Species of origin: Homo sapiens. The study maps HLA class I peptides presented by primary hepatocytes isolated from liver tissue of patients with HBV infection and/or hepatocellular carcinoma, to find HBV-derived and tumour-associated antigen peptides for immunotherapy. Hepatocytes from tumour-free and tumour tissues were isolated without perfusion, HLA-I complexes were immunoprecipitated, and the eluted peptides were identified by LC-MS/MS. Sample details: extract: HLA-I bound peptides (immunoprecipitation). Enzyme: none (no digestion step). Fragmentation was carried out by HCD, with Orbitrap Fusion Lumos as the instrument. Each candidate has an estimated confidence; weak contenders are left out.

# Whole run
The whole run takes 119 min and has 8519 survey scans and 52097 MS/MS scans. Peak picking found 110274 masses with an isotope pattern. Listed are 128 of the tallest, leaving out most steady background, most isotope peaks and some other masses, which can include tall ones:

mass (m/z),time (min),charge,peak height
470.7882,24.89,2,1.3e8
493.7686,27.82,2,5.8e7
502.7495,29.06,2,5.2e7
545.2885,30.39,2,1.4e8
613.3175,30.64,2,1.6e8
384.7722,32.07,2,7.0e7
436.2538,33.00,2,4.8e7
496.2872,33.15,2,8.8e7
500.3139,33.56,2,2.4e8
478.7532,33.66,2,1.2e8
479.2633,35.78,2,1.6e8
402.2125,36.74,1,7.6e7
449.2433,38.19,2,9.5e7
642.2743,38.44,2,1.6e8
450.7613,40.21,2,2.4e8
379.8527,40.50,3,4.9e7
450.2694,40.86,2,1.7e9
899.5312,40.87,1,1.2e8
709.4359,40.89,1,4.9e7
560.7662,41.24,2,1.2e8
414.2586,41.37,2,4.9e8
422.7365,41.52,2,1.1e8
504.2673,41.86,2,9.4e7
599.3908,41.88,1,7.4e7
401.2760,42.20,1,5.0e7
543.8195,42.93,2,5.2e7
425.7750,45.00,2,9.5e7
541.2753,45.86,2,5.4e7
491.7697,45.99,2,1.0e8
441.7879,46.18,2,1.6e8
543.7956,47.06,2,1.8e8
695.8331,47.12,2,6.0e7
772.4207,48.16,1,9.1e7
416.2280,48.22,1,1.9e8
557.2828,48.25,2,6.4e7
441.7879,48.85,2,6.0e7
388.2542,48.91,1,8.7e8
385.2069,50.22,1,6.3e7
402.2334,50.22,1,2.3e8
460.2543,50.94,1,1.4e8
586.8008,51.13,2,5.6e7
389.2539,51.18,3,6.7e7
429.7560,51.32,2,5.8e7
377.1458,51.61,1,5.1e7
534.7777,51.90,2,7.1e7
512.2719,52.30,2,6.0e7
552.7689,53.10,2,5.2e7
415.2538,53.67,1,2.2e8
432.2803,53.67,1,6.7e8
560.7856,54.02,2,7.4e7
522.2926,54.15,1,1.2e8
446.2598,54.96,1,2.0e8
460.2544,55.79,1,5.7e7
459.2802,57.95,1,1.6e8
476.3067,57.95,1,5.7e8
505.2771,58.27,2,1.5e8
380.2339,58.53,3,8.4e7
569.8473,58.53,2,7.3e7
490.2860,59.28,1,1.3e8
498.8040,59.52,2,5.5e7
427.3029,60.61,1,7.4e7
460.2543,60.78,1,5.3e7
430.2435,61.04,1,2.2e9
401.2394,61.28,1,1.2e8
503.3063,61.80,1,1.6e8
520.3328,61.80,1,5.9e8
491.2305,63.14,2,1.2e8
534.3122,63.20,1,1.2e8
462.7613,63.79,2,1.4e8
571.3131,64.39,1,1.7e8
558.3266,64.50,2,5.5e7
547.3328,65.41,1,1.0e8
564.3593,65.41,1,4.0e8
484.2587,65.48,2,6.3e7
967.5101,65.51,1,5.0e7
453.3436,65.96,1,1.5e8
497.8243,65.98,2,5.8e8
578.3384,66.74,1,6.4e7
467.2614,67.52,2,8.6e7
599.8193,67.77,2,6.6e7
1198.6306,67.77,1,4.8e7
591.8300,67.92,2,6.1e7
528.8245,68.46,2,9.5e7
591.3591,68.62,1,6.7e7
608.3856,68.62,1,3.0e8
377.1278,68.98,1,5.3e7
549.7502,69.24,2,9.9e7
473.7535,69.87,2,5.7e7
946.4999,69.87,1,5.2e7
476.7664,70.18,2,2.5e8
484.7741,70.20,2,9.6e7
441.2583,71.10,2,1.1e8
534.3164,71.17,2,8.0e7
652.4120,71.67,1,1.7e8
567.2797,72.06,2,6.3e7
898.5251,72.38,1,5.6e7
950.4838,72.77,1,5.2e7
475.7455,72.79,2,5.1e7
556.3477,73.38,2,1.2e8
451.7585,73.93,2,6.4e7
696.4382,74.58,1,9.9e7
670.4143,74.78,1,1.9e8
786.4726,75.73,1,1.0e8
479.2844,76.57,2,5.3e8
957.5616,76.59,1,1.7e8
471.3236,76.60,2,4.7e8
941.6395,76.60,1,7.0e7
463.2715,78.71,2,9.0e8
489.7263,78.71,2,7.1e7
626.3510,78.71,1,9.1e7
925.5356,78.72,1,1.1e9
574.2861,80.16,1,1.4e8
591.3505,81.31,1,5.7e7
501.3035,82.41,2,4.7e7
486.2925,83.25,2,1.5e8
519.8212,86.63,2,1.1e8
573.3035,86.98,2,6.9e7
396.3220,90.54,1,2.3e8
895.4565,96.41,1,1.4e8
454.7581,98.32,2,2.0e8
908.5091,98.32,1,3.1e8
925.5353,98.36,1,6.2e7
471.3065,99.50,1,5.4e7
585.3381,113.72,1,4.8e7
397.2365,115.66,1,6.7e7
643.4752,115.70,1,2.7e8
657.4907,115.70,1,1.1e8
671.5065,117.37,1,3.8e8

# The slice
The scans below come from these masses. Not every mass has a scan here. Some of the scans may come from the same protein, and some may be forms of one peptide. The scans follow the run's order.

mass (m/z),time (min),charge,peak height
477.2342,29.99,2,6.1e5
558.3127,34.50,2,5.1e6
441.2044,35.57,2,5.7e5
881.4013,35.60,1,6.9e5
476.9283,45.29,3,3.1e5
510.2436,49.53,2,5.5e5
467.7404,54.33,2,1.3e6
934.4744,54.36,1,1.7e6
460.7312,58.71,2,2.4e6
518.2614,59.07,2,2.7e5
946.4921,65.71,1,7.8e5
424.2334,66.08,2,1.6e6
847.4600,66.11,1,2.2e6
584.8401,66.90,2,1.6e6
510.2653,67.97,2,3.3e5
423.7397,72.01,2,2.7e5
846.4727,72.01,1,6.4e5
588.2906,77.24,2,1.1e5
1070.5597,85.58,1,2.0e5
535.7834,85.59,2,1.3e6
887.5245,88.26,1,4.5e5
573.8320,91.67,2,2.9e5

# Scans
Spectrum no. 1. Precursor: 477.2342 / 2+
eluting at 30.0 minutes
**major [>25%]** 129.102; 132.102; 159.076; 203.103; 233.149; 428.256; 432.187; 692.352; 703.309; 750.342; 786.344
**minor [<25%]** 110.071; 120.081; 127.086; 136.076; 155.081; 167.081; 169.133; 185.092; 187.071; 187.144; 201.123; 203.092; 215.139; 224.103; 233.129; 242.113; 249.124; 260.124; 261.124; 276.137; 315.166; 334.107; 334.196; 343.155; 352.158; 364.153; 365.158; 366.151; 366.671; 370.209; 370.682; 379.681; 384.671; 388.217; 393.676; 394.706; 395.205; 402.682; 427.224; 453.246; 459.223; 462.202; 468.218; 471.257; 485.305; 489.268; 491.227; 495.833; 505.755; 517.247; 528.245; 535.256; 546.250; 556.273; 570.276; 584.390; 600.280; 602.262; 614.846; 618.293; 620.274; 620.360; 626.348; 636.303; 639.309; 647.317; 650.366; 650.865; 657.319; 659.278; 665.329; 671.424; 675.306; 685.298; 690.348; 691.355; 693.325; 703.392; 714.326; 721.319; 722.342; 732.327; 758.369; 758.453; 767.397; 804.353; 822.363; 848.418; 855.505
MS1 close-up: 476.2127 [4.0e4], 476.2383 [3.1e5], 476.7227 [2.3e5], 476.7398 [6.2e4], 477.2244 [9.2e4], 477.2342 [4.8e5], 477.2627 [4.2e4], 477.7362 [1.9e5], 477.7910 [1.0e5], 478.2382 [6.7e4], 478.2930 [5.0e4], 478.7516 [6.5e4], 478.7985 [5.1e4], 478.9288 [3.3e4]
Ion assignments: {"132.10": "y1", "233.15": "y2", "334.20": "y3", "620.36": "y6", "767.40": "y7", "187.07": "b2", "334.11": "b3", "462.20": "b4", "620.27": "b6", "721.32": "b7", "822.36": "b8", "215.14": "y2-H2O", "556.27": "b6-CH4SO", "602.26": "b6-H2O", "657.32": "b7-CH4SO", "703.31": "b7-H2O", "352.16": "b7-H2O++", "758.37": "b8-CH4SO", "804.35": "b8-H2O", "402.68": "b8-H2O++", "159.08": "a2", "693.33": "a7", "242.11": "internal GTT-H2O", "260.12": "internal GTT", "388.22": "internal KGTT"}
Peptide candidates:
1) DAM[Oxidation]KGTTTI 0.99
Protein: Kelch-like protein 4 (KLHL4, Q9C0H6)

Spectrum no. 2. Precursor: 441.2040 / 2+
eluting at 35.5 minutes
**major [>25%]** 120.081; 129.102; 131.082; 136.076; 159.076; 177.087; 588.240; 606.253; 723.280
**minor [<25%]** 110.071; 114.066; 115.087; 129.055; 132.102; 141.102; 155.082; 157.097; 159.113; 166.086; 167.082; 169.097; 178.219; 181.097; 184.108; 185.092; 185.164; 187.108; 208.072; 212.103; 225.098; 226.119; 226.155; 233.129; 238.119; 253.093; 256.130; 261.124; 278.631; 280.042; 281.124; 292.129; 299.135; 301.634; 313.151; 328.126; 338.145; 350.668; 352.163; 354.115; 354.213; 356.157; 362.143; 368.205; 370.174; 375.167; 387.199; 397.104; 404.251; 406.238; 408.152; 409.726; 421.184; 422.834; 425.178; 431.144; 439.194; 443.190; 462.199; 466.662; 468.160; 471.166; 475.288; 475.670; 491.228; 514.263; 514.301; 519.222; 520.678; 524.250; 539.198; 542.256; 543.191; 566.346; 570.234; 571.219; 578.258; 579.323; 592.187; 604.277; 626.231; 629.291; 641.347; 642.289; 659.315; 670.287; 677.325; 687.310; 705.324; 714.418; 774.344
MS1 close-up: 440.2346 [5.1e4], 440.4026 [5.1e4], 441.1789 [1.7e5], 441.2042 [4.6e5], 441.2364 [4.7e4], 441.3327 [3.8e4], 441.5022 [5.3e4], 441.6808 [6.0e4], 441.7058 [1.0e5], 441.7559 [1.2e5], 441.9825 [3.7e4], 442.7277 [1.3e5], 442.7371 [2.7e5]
Ion assignments: {"177.09": "y2", "261.12": "b2", "375.17": "b3", "462.20": "b4", "519.22": "b5", "606.25": "b6", "705.32": "b7", "159.08": "y2-H2O", "588.24": "b6-H2O", "687.31": "b7-H2O", "774.34": "b8-H2O", "233.13": "a2", "491.23": "a5", "578.26": "a6", "677.33": "a7", "281.12": "internal PNS-H2O", "299.14": "internal PNS", "356.16": "internal PNSG", "443.19": "internal PNSGS", "542.26": "internal PNSGSV", "136.08": "immonium Y"}
Peptide candidates:
1) YPNSGSVSA 0.98
Protein: Filamin-B (FLNB, O75369)

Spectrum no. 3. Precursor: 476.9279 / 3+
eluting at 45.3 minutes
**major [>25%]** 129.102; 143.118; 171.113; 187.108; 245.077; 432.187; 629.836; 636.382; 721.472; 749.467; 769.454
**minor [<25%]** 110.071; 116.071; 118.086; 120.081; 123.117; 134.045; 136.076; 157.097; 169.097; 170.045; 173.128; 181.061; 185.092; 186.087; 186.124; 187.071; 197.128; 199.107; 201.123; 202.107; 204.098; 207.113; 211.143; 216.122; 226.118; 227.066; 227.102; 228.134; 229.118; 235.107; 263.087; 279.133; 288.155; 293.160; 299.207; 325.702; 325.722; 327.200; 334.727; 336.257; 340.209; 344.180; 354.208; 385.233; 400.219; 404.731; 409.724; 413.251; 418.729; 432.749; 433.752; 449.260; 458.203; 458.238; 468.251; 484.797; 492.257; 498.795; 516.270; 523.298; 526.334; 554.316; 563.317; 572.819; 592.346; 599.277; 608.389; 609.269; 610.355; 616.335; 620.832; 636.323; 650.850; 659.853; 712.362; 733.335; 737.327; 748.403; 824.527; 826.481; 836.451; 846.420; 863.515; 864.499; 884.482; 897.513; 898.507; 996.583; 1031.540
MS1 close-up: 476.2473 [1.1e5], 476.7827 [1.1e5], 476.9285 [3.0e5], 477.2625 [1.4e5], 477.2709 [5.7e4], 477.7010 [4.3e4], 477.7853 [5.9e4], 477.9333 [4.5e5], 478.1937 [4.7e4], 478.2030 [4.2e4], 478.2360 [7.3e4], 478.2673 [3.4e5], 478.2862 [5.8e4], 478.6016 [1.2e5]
Ion assignments: {"134.05": "y1", "263.09": "y2", "733.34": "y7", "846.42": "y8", "1031.54": "y10", "516.27": "y10++", "572.82": "y11++", "629.84": "y13++", "171.11": "b2", "228.13": "b3", "996.58": "b11", "498.80": "b11++", "245.08": "y2-H2O", "620.83": "y13-H2O++", "340.21": "b8-NH3++", "143.12": "a2", "299.21": "internal LGK", "327.20": "internal VGGL"}
Peptide candidates:
1) AVGGLGKLGKDAVED 0.99
Protein: Dermcidin (DCD, P81605), a common contaminant
Probable second peptide in the scan: APRPTIINA, charge 2, m/z 476.78; its peaks: b2 169.10, y2 204.10, b5 523.30, b6 636.38, b7 749.47, b8 863.52

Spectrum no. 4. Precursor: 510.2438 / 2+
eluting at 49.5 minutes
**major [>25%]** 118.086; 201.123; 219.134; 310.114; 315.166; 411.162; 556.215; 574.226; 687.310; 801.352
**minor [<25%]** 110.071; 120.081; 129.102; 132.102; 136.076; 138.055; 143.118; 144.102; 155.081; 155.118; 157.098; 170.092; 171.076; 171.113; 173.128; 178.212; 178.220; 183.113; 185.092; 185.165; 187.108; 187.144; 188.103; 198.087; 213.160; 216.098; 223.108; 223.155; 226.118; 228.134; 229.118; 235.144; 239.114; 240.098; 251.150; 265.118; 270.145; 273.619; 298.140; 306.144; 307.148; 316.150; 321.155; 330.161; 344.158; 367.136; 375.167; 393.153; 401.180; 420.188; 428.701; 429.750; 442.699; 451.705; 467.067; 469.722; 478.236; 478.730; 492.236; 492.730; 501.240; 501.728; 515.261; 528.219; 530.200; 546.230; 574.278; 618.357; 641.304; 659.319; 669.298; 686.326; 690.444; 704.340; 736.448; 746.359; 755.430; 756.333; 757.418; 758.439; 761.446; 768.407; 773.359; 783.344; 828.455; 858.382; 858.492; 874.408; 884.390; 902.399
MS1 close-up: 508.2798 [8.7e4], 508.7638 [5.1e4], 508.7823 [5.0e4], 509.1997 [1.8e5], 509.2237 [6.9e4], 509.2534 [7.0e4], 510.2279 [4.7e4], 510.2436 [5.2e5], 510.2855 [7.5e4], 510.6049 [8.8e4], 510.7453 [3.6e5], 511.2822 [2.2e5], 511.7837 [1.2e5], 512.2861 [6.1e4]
Ion assignments: {"118.09": "y1", "219.13": "y2", "310.11": "b3", "411.16": "b4", "574.23": "b5", "687.31": "b6", "344.16": "b6++", "801.35": "b7", "401.18": "b7++", "902.40": "b8", "451.71": "b8++", "201.12": "y2-H2O", "315.17": "y3-H2O", "316.15": "y3-NH3", "393.15": "b4-H2O", "556.22": "b5-H2O", "669.30": "b6-H2O", "783.34": "b7-H2O", "884.39": "b8-H2O", "442.70": "b8-H2O++", "546.23": "a5", "659.32": "a6", "773.36": "a7", "874.41": "a8", "501.24": "p-H2O++", "501.73": "p-NH3++", "188.10": "internal NT-CO", "198.09": "internal NT-H2O", "216.10": "internal NT", "228.13": "internal LN", "239.11": "internal HT", "265.12": "internal TY", "515.26": "internal HTYL", "110.07": "immonium H", "136.08": "immonium Y"}
Peptide candidates:
1) DGHTYLNTV 0.99
Protein: Kelch-like protein 4 (KLHL4, Q9C0H6)

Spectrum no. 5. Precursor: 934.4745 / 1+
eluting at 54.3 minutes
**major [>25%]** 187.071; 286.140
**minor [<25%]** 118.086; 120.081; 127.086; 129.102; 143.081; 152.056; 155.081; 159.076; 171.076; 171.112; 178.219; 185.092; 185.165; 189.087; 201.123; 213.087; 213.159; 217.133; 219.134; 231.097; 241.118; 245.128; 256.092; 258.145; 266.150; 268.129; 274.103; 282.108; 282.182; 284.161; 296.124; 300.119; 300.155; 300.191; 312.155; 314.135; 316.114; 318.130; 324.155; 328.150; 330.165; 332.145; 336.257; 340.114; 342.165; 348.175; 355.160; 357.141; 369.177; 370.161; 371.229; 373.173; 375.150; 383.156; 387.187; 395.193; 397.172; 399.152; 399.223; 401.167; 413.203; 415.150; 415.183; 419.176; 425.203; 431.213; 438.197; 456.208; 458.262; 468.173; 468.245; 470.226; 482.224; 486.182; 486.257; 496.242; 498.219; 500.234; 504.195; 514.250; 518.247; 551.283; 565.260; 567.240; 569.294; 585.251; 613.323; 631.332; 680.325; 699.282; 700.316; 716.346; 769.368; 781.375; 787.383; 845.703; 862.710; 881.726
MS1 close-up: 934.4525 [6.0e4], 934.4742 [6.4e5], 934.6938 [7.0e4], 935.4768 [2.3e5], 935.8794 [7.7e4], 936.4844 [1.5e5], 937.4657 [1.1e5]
Ion assignments: {"118.09": "y1", "219.13": "y2", "348.18": "y3", "187.07": "b2", "286.14": "b3", "399.22": "b4", "486.26": "b5", "716.35": "b7", "201.12": "y2-H2O", "330.17": "y3-H2O", "431.21": "y4-H2O", "518.25": "y5-H2O", "631.33": "y6-H2O", "468.25": "b5-H2O", "569.29": "b6-H2O", "159.08": "a2", "258.15": "a3", "371.23": "a4", "458.26": "a5", "171.08": "internal ST-H2O", "171.11": "internal AV", "185.17": "internal VI-CO", "189.09": "internal ST", "213.09": "internal TE-H2O", "213.16": "internal VI", "231.10": "internal TE", "282.18": "internal VIS-H2O", "300.12": "internal STE-H2O", "300.19": "internal VIS", "314.14": "internal TET-H2O", "318.13": "internal STE", "332.15": "internal TET", "419.18": "internal STET"}
Peptide candidates:
1) DAVISTETV 0.99
Protein: Translocon-associated protein subunit delta (SSR4, P51571)

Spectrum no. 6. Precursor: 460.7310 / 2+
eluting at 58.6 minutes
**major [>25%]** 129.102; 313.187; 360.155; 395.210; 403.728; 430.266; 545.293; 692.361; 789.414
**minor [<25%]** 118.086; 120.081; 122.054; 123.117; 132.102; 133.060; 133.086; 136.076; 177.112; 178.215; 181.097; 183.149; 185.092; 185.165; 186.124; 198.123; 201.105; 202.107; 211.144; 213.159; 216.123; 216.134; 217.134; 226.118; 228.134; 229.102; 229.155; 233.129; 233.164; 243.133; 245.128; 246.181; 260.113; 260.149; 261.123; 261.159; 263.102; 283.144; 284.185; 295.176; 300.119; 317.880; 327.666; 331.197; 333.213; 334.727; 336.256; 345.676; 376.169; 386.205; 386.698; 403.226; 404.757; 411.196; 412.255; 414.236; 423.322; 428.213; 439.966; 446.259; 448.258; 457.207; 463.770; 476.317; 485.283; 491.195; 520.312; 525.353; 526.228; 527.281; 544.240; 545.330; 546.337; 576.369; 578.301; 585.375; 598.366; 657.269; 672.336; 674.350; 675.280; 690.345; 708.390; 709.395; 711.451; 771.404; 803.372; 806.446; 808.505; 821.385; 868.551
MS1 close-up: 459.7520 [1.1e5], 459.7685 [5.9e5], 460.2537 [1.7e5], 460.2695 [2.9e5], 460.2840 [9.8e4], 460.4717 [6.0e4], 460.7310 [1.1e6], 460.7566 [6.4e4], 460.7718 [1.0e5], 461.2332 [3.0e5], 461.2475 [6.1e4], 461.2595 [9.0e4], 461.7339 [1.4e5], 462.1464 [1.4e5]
Ion assignments: {"118.09": "y1", "246.18": "y2", "333.21": "y3", "430.27": "y4", "545.29": "y5", "692.36": "y6", "789.41": "y7", "395.21": "y7++", "229.10": "b2", "376.17": "b3", "491.20": "b4", "675.28": "b6", "803.37": "b7", "229.16": "y2-NH3", "412.26": "y4-H2O", "527.28": "y5-H2O", "674.35": "y6-H2O", "771.40": "y7-H2O", "386.21": "y7-H2O++", "386.70": "y7-NH3++", "657.27": "b6-H2O", "201.11": "a2", "185.09": "internal PS", "198.12": "internal SK-H2O", "216.13": "internal SK", "217.13": "internal PF-CO", "245.13": "internal PF", "263.10": "internal FD", "295.18": "internal PSK-H2O", "300.12": "internal DPS", "313.19": "internal PSK", "360.16": "internal PFD", "428.21": "internal DPSK", "457.21": "internal PFDP", "544.24": "internal PFDPS", "672.34": "internal PFDPSK", "120.08": "immonium F"}
Peptide candidates:
1) MPFDPSKV 0.99
Protein: Filamin-B (FLNB, O75369)
Probable second peptide in the scan: LPLLARPAA, charge 2, m/z 461.30; its peaks: b2 211.14, y5 485.28, y6 598.37, y7 711.45, y8 808.51

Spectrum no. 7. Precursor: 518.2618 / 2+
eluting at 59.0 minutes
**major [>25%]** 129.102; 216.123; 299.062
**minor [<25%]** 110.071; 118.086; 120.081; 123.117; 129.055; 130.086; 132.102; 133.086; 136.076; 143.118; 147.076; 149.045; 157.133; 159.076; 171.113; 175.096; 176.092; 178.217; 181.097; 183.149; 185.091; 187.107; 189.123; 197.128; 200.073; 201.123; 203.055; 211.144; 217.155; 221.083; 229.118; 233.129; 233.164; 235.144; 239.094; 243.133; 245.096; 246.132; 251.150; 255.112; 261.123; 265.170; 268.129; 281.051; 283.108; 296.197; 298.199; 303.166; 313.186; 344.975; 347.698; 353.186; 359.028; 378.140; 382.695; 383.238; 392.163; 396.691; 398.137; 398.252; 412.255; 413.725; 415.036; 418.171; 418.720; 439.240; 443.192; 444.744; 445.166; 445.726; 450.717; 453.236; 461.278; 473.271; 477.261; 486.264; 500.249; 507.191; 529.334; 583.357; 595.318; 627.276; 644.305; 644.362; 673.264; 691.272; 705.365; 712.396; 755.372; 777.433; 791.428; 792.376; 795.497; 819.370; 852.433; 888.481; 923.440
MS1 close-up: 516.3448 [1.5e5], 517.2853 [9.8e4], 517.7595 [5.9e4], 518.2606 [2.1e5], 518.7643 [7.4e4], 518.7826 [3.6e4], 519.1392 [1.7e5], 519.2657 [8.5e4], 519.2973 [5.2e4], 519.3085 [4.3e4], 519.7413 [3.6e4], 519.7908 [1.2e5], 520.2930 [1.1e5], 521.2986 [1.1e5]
Ion assignments: {"118.09": "y1", "217.16": "y2", "529.33": "y5", "265.17": "y5++", "644.36": "y6", "791.43": "y7", "888.48": "y8", "444.74": "y8++", "245.10": "b2", "392.16": "b3", "507.19": "b4", "691.27": "b6", "819.37": "b7", "181.10": "b2-CH4SO", "443.19": "b4-CH4SO", "627.28": "b6-CH4SO", "673.26": "b6-H2O", "755.37": "b7-CH4SO", "450.72": "b8-H2O++", "486.26": "p-CH4SO++", "120.08": "immonium F"}
Peptide candidates:
1) M[Oxidation]PFDPSKVV 0.99
Protein: Filamin-B (FLNB, O75369)

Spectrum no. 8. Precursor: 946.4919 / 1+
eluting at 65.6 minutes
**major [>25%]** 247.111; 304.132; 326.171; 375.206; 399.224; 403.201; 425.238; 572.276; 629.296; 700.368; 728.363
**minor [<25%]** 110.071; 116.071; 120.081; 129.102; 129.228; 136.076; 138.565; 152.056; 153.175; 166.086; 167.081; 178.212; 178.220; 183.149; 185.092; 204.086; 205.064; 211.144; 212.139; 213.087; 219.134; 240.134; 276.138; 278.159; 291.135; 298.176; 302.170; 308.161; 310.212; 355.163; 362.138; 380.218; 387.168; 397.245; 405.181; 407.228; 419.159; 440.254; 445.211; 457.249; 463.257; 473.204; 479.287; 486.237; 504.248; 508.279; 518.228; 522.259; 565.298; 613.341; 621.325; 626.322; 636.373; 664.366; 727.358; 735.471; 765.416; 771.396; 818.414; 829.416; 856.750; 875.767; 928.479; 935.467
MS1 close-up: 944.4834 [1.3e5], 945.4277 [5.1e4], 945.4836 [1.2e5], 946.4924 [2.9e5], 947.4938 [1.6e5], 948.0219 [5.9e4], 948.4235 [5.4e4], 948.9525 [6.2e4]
Ion assignments: {"219.13": "y2", "522.26": "y5", "621.33": "y6", "213.09": "b2", "326.17": "b3", "425.24": "b4", "572.28": "b5", "629.30": "b6", "728.36": "b7", "829.42": "b8", "504.25": "y5-H2O", "407.23": "b4-H2O", "508.28": "b5-CH4SO", "565.30": "b6-CH4SO", "664.37": "b7-CH4SO", "765.42": "b8-CH4SO", "185.09": "a2", "298.18": "a3", "397.25": "a4", "700.37": "a7", "928.48": "p-H2O", "304.13": "internal VM[Oxidation]G", "310.21": "internal PIV", "403.20": "internal VM[Oxidation]GV", "405.18": "internal M[Oxidation]GVT", "457.25": "internal PIVM[Oxidation]", "613.34": "internal PIVM[Oxidation]GV"}
Peptide candidates:
1) DPIVM[Oxidation]GVTV 0.99
Protein: Eukaryotic translation initiation factor 5B (EIF5B, O60841)

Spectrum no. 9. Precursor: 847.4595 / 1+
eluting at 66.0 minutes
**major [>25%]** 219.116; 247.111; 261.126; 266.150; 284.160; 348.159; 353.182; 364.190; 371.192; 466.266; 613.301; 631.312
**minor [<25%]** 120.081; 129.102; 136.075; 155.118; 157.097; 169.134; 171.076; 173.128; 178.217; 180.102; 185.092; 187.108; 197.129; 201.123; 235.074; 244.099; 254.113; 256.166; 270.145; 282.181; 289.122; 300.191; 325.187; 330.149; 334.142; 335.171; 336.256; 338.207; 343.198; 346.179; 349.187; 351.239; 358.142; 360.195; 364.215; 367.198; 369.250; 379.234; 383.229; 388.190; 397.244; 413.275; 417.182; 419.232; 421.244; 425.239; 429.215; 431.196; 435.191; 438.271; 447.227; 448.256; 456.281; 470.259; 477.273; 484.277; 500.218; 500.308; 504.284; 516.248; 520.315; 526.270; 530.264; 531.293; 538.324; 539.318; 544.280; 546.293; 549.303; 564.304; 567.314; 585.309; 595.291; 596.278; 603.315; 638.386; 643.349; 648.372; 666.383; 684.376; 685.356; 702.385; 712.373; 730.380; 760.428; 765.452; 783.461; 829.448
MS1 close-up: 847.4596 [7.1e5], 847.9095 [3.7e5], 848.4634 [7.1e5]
Ion assignments: {"364.19": "y3", "477.27": "y4", "564.30": "y5", "760.43": "y7", "185.09": "b2", "284.16": "b3", "371.19": "b4", "484.28": "b5", "631.31": "b6", "730.38": "b7", "300.19": "y3-CH4SO", "346.18": "y3-H2O", "413.28": "y4-CH4SO", "500.31": "y5-CH4SO", "546.29": "y5-H2O", "353.18": "b4-H2O", "466.27": "b5-H2O", "567.31": "b6-CH4SO", "613.30": "b6-H2O", "666.38": "b7-CH4SO", "712.37": "b7-H2O", "157.10": "a2", "256.17": "a3", "343.20": "a4", "456.28": "a5", "603.32": "a6", "702.39": "a7", "783.46": "p-CH4SO", "829.45": "p-H2O", "169.13": "internal PV-CO", "173.13": "internal SI-CO", "187.11": "internal VS", "197.13": "internal PV", "201.12": "internal SI", "219.12": "internal M[Oxidation]V-CO", "247.11": "internal M[Oxidation]V", "261.13": "internal IM[Oxidation]", "330.15": "internal SIM[Oxidation]-H2O", "348.16": "internal SIM[Oxidation]", "360.20": "internal IM[Oxidation]V", "397.24": "internal PVSI", "447.23": "internal VSIM[Oxidation]", "544.28": "internal PVSIM[Oxidation]", "643.35": "internal PVSIM[Oxidation]V"}
Peptide candidates:
1) SPVSIM[Oxidation]VV 0.99
Protein: Filamin-B (FLNB, O75369)

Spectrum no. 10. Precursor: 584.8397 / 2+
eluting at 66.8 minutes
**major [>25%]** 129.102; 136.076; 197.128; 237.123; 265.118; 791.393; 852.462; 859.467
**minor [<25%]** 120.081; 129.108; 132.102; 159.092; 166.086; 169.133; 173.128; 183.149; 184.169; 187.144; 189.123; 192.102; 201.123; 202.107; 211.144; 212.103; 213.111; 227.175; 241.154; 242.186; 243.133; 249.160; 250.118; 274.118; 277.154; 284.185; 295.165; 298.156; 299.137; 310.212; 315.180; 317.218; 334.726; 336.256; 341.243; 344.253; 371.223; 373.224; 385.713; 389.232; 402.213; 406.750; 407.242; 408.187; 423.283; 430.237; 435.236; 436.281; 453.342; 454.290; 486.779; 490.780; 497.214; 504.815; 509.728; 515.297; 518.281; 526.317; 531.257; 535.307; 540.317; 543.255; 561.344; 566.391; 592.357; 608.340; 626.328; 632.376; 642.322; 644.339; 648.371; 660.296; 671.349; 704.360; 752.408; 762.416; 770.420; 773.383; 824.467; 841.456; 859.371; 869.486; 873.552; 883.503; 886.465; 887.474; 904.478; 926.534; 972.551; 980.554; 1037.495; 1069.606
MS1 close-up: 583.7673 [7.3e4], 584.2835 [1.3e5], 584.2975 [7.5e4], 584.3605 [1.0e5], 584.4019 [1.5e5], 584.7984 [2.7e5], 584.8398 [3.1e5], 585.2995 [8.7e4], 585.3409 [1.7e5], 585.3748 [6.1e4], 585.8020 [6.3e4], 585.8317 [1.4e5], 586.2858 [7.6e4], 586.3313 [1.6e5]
Ion assignments: {"189.12": "y2", "317.22": "y3", "561.34": "y5", "648.37": "y6", "762.42": "y7", "859.47": "y8", "430.24": "y8++", "972.55": "y9", "486.78": "y9++", "1069.61": "y10", "535.31": "y10++", "197.13": "b2", "310.21": "b3", "608.34": "b6", "852.46": "b8", "980.55": "b9", "490.78": "b9++", "540.32": "b10++", "841.46": "y8-H2O", "169.13": "a2", "824.47": "a8", "299.14": "internal PNS", "373.22": "internal PFK", "543.26": "internal PNSPF", "671.35": "internal PNSPFK", "120.08": "immonium F"}
Peptide candidates:
1) VPIPNSPFKVA 0.99
Protein: Filamin-B (FLNB, O75369)
Probable second peptide in the scan: TYISWKEEL, charge 2, m/z 584.80; its peaks: y1 132.10, b2 265.12, y4 518.28, y5 704.36, y6 791.39, y7 904.48, b8 1037.50

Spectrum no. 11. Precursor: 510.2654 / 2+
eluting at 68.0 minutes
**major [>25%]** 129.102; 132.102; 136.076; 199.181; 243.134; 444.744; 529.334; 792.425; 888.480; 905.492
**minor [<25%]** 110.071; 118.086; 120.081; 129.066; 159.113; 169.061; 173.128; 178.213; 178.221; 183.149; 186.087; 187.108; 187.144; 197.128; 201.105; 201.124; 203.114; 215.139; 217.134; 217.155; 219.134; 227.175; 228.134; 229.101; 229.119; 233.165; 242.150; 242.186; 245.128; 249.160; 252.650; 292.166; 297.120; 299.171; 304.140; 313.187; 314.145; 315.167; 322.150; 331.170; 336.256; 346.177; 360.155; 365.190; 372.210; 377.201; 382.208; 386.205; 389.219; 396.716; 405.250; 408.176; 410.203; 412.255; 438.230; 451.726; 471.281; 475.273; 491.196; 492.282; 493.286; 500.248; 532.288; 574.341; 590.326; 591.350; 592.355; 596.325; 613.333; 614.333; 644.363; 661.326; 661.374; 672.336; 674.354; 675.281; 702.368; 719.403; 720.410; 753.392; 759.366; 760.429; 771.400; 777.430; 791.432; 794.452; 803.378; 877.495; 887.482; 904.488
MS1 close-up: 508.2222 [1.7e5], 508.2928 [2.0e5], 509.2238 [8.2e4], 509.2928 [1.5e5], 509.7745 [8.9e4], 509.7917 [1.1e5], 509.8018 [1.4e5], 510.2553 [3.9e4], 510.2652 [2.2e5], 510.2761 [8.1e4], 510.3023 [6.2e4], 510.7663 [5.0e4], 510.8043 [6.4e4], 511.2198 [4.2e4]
Compared with scan 7, the neutral mass is about 15.99 Da lighter. The peaks in common include scan 7's y1, y2, y5, y6, y7, y8 and y8++. Moved by the same mass: scan 7's b2 to 229.10, b4 to 491.20, b6 to 675.28, b7 to 803.38.
Ion assignments: {"118.09": "y1", "217.16": "y2", "529.33": "y5", "644.36": "y6", "791.43": "y7", "888.48": "y8", "444.74": "y8++", "229.10": "b2", "491.20": "b4", "675.28": "b6", "803.38": "b7", "451.73": "b8++", "201.11": "a2", "120.08": "immonium F"}
Peptide candidates:
1) MPFDPSKVV 0.99
Protein: Filamin-B (FLNB, O75369)

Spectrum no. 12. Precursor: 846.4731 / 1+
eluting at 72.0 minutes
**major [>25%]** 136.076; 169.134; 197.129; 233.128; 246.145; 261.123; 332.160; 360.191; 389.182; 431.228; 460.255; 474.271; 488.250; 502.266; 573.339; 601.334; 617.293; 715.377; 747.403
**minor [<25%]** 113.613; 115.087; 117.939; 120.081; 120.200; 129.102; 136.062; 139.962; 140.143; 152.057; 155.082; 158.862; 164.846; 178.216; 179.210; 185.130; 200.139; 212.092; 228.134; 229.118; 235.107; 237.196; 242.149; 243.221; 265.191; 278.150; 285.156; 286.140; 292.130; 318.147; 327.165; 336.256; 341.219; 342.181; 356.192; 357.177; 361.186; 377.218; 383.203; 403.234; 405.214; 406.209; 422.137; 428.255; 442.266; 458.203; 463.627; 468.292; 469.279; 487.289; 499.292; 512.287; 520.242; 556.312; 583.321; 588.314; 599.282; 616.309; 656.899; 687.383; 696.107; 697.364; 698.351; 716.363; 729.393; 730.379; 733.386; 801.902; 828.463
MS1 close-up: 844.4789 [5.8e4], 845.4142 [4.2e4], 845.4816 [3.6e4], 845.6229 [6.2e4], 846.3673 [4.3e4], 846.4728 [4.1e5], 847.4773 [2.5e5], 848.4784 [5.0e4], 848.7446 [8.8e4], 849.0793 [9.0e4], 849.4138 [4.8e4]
Ion assignments: {"246.15": "y2", "487.29": "y5", "747.40": "y7", "197.13": "b2", "360.19": "b3", "431.23": "b4", "488.25": "b5", "601.33": "b6", "715.38": "b7", "228.13": "y2-H2O", "341.22": "y3-H2O", "730.38": "y7-NH3", "583.32": "b6-H2O", "697.36": "b7-H2O", "698.35": "b7-NH3", "169.13": "a2", "403.23": "a4", "460.26": "a5", "573.34": "a6", "687.38": "a7", "828.46": "p-H2O", "242.15": "internal AGI", "285.16": "internal GIN", "292.13": "internal YAG", "332.16": "internal PYA", "356.19": "internal AGIN", "389.18": "internal PYAG", "405.21": "internal YAGI", "502.27": "internal PYAGI", "616.31": "internal PYAGIN", "136.08": "immonium Y"}
Peptide candidates:
1) VPYAGINI 0.99
Protein: Eukaryotic translation initiation factor 5B (EIF5B, O60841)

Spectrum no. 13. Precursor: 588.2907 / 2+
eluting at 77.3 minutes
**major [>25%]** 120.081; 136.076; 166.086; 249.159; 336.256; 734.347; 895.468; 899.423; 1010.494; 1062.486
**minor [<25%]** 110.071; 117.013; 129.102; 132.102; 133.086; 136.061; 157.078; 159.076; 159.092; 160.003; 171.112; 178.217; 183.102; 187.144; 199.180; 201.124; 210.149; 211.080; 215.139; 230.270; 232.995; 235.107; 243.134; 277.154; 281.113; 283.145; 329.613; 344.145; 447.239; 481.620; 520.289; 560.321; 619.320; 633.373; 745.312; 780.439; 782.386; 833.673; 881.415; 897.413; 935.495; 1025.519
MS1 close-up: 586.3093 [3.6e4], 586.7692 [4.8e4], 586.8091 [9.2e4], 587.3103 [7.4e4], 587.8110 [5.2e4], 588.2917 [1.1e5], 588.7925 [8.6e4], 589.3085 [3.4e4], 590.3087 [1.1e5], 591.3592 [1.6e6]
Ion assignments: {"166.09": "y1", "281.11": "y2", "899.42": "y7", "1062.49": "y8", "277.15": "b2", "520.29": "b4", "633.37": "b5", "780.44": "b6", "895.47": "b7", "1010.49": "b8", "881.42": "y7-H2O", "249.16": "a2", "120.08": "immonium F", "136.08": "immonium Y"}
Peptide candidates:
1) LYSRIFDDF 0.99
Protein: Complement component C6 (C6, P13671)

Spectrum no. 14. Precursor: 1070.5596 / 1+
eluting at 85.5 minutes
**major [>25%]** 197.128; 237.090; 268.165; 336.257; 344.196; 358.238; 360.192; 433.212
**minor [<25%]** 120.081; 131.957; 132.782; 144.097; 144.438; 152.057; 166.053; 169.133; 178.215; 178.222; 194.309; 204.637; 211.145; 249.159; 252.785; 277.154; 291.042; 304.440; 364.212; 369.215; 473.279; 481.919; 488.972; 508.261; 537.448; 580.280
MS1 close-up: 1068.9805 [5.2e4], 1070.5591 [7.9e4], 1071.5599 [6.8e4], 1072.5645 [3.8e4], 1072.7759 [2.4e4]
Ion assignments: {"166.05": "y1", "237.09": "y2", "433.21": "y4", "580.28": "y5", "277.15": "b2", "369.22": "y4-CH4SO", "473.28": "b4-H2O", "249.16": "a2", "268.17": "internal PVA", "344.20": "internal FPV", "120.08": "immonium F"}
Peptide candidates:
1) IYLTFPVAM[Oxidation] 0.99
Protein: Protein PET100 homolog, mitochondrial (PET100, P0DJ07)

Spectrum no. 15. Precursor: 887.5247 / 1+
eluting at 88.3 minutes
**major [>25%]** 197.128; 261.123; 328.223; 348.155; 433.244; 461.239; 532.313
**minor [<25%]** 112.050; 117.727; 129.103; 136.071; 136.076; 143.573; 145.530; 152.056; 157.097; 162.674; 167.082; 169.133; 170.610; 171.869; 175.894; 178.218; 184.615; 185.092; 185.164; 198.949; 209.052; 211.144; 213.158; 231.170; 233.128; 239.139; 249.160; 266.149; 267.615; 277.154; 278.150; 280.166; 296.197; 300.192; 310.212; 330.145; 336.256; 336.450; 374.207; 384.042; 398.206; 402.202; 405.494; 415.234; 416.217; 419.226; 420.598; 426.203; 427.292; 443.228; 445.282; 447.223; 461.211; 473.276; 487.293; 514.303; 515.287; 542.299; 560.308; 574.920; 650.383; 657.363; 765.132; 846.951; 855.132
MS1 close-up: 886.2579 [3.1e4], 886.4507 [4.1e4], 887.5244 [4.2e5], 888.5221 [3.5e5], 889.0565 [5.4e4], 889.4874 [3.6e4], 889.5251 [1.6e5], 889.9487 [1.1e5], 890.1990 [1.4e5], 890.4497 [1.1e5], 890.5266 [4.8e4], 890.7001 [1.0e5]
Ion assignments: {"231.17": "y2", "328.22": "y3", "427.29": "y4", "185.09": "b2", "348.16": "b3", "461.24": "b4", "560.31": "b5", "657.36": "b6", "213.16": "y2-H2O", "310.21": "y3-H2O", "443.23": "b4-H2O", "542.30": "b5-H2O", "157.10": "a2", "433.24": "a4", "532.31": "a5", "169.13": "internal VP-CO", "197.13": "internal VP", "233.13": "internal PY-CO", "249.16": "internal YL-CO", "261.12": "internal PY", "277.15": "internal YL", "296.20": "internal VPV", "374.21": "internal PYL", "473.28": "internal PYLV", "136.08": "immonium Y"}
Peptide candidates:
1) SPYLVPVI 0.99
Protein: Filamin-B (FLNB, O75369)

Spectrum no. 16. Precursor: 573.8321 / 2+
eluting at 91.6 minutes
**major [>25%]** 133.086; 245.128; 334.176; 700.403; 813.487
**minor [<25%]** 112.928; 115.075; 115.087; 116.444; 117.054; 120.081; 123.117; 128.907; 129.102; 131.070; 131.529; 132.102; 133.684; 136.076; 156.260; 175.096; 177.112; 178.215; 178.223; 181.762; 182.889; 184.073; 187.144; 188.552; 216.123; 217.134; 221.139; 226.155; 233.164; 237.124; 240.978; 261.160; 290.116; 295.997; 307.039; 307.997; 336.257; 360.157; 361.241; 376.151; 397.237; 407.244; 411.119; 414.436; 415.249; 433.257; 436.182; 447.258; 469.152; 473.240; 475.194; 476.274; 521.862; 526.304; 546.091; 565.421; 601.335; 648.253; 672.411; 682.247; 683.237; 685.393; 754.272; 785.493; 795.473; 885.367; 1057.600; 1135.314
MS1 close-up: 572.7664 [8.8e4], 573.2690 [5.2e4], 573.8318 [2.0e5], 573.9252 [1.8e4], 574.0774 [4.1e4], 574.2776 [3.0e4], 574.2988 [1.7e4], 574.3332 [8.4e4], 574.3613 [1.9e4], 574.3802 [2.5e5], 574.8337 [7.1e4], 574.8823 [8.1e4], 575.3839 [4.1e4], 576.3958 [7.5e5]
Ion assignments: {"237.12": "y2", "334.18": "y3", "447.26": "y4", "226.16": "b2", "601.34": "b5", "700.40": "b6", "813.49": "b7", "407.24": "b7++", "1057.60": "b9", "795.47": "b7-H2O", "672.41": "a6", "785.49": "a7", "217.13": "internal PF-CO", "245.13": "internal PF", "360.16": "internal PFD", "473.24": "internal PFDL", "685.39": "internal PFDLVI", "120.08": "immonium F"}
Peptide candidates:
1) KPFDLVIPFA 0.99
Protein: Filamin-B (FLNB, O75369)

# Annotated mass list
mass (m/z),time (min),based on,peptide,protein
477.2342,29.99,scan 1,DAM[Oxidation]KGTTTI,KLHL4
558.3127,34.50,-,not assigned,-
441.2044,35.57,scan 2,YPNSGSVSA,FLNB
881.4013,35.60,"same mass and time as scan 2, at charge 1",YPNSGSVSA,FLNB
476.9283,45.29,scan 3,AVGGLGKLGKDAVED,"DCD, a contaminant"
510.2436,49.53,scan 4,DGHTYLNTV,KLHL4
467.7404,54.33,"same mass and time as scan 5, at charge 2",DAVISTETV,SSR4
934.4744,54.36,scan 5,DAVISTETV,SSR4
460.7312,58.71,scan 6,MPFDPSKV,FLNB
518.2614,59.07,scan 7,M[Oxidation]PFDPSKVV,FLNB
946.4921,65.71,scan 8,DPIVM[Oxidation]GVTV,EIF5B
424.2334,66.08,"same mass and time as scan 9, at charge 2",SPVSIM[Oxidation]VV,FLNB
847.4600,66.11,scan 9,SPVSIM[Oxidation]VV,FLNB
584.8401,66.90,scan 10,VPIPNSPFKVA,FLNB
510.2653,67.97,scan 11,MPFDPSKVV,FLNB
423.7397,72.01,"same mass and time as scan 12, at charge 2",VPYAGINI,EIF5B
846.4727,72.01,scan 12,VPYAGINI,EIF5B
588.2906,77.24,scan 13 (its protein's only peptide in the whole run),LYSRIFDDF,C6 (rests on one peptide)
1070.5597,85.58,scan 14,IYLTFPVAM[Oxidation],PET100
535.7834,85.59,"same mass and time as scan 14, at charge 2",IYLTFPVAM[Oxidation],PET100
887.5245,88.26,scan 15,SPYLVPVI,FLNB
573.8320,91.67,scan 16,KPFDLVIPFA,FLNB

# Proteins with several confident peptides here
- Scans 1 and 4: 2 peptides of Kelch-like protein 4 (KLHL4, Q9C0H6). These scans cover residues 438-446 and 679-687 of its 718 residues.
- Scans 2, 6, 7, 9, 10, 11, 15 and 16: 7 peptides of Filamin-B (FLNB, O75369). These scans cover residues 1129-1137, 1311-1321, 1745-1754, 1818-1826, 1988-1995 and 2274-2281 of its 2602 residues.
- Scans 8 and 12: 2 peptides of Eukaryotic translation initiation factor 5B (EIF5B, O60841). These scans cover residues 1003-1010 and 1106-1114 of its 1220 residues.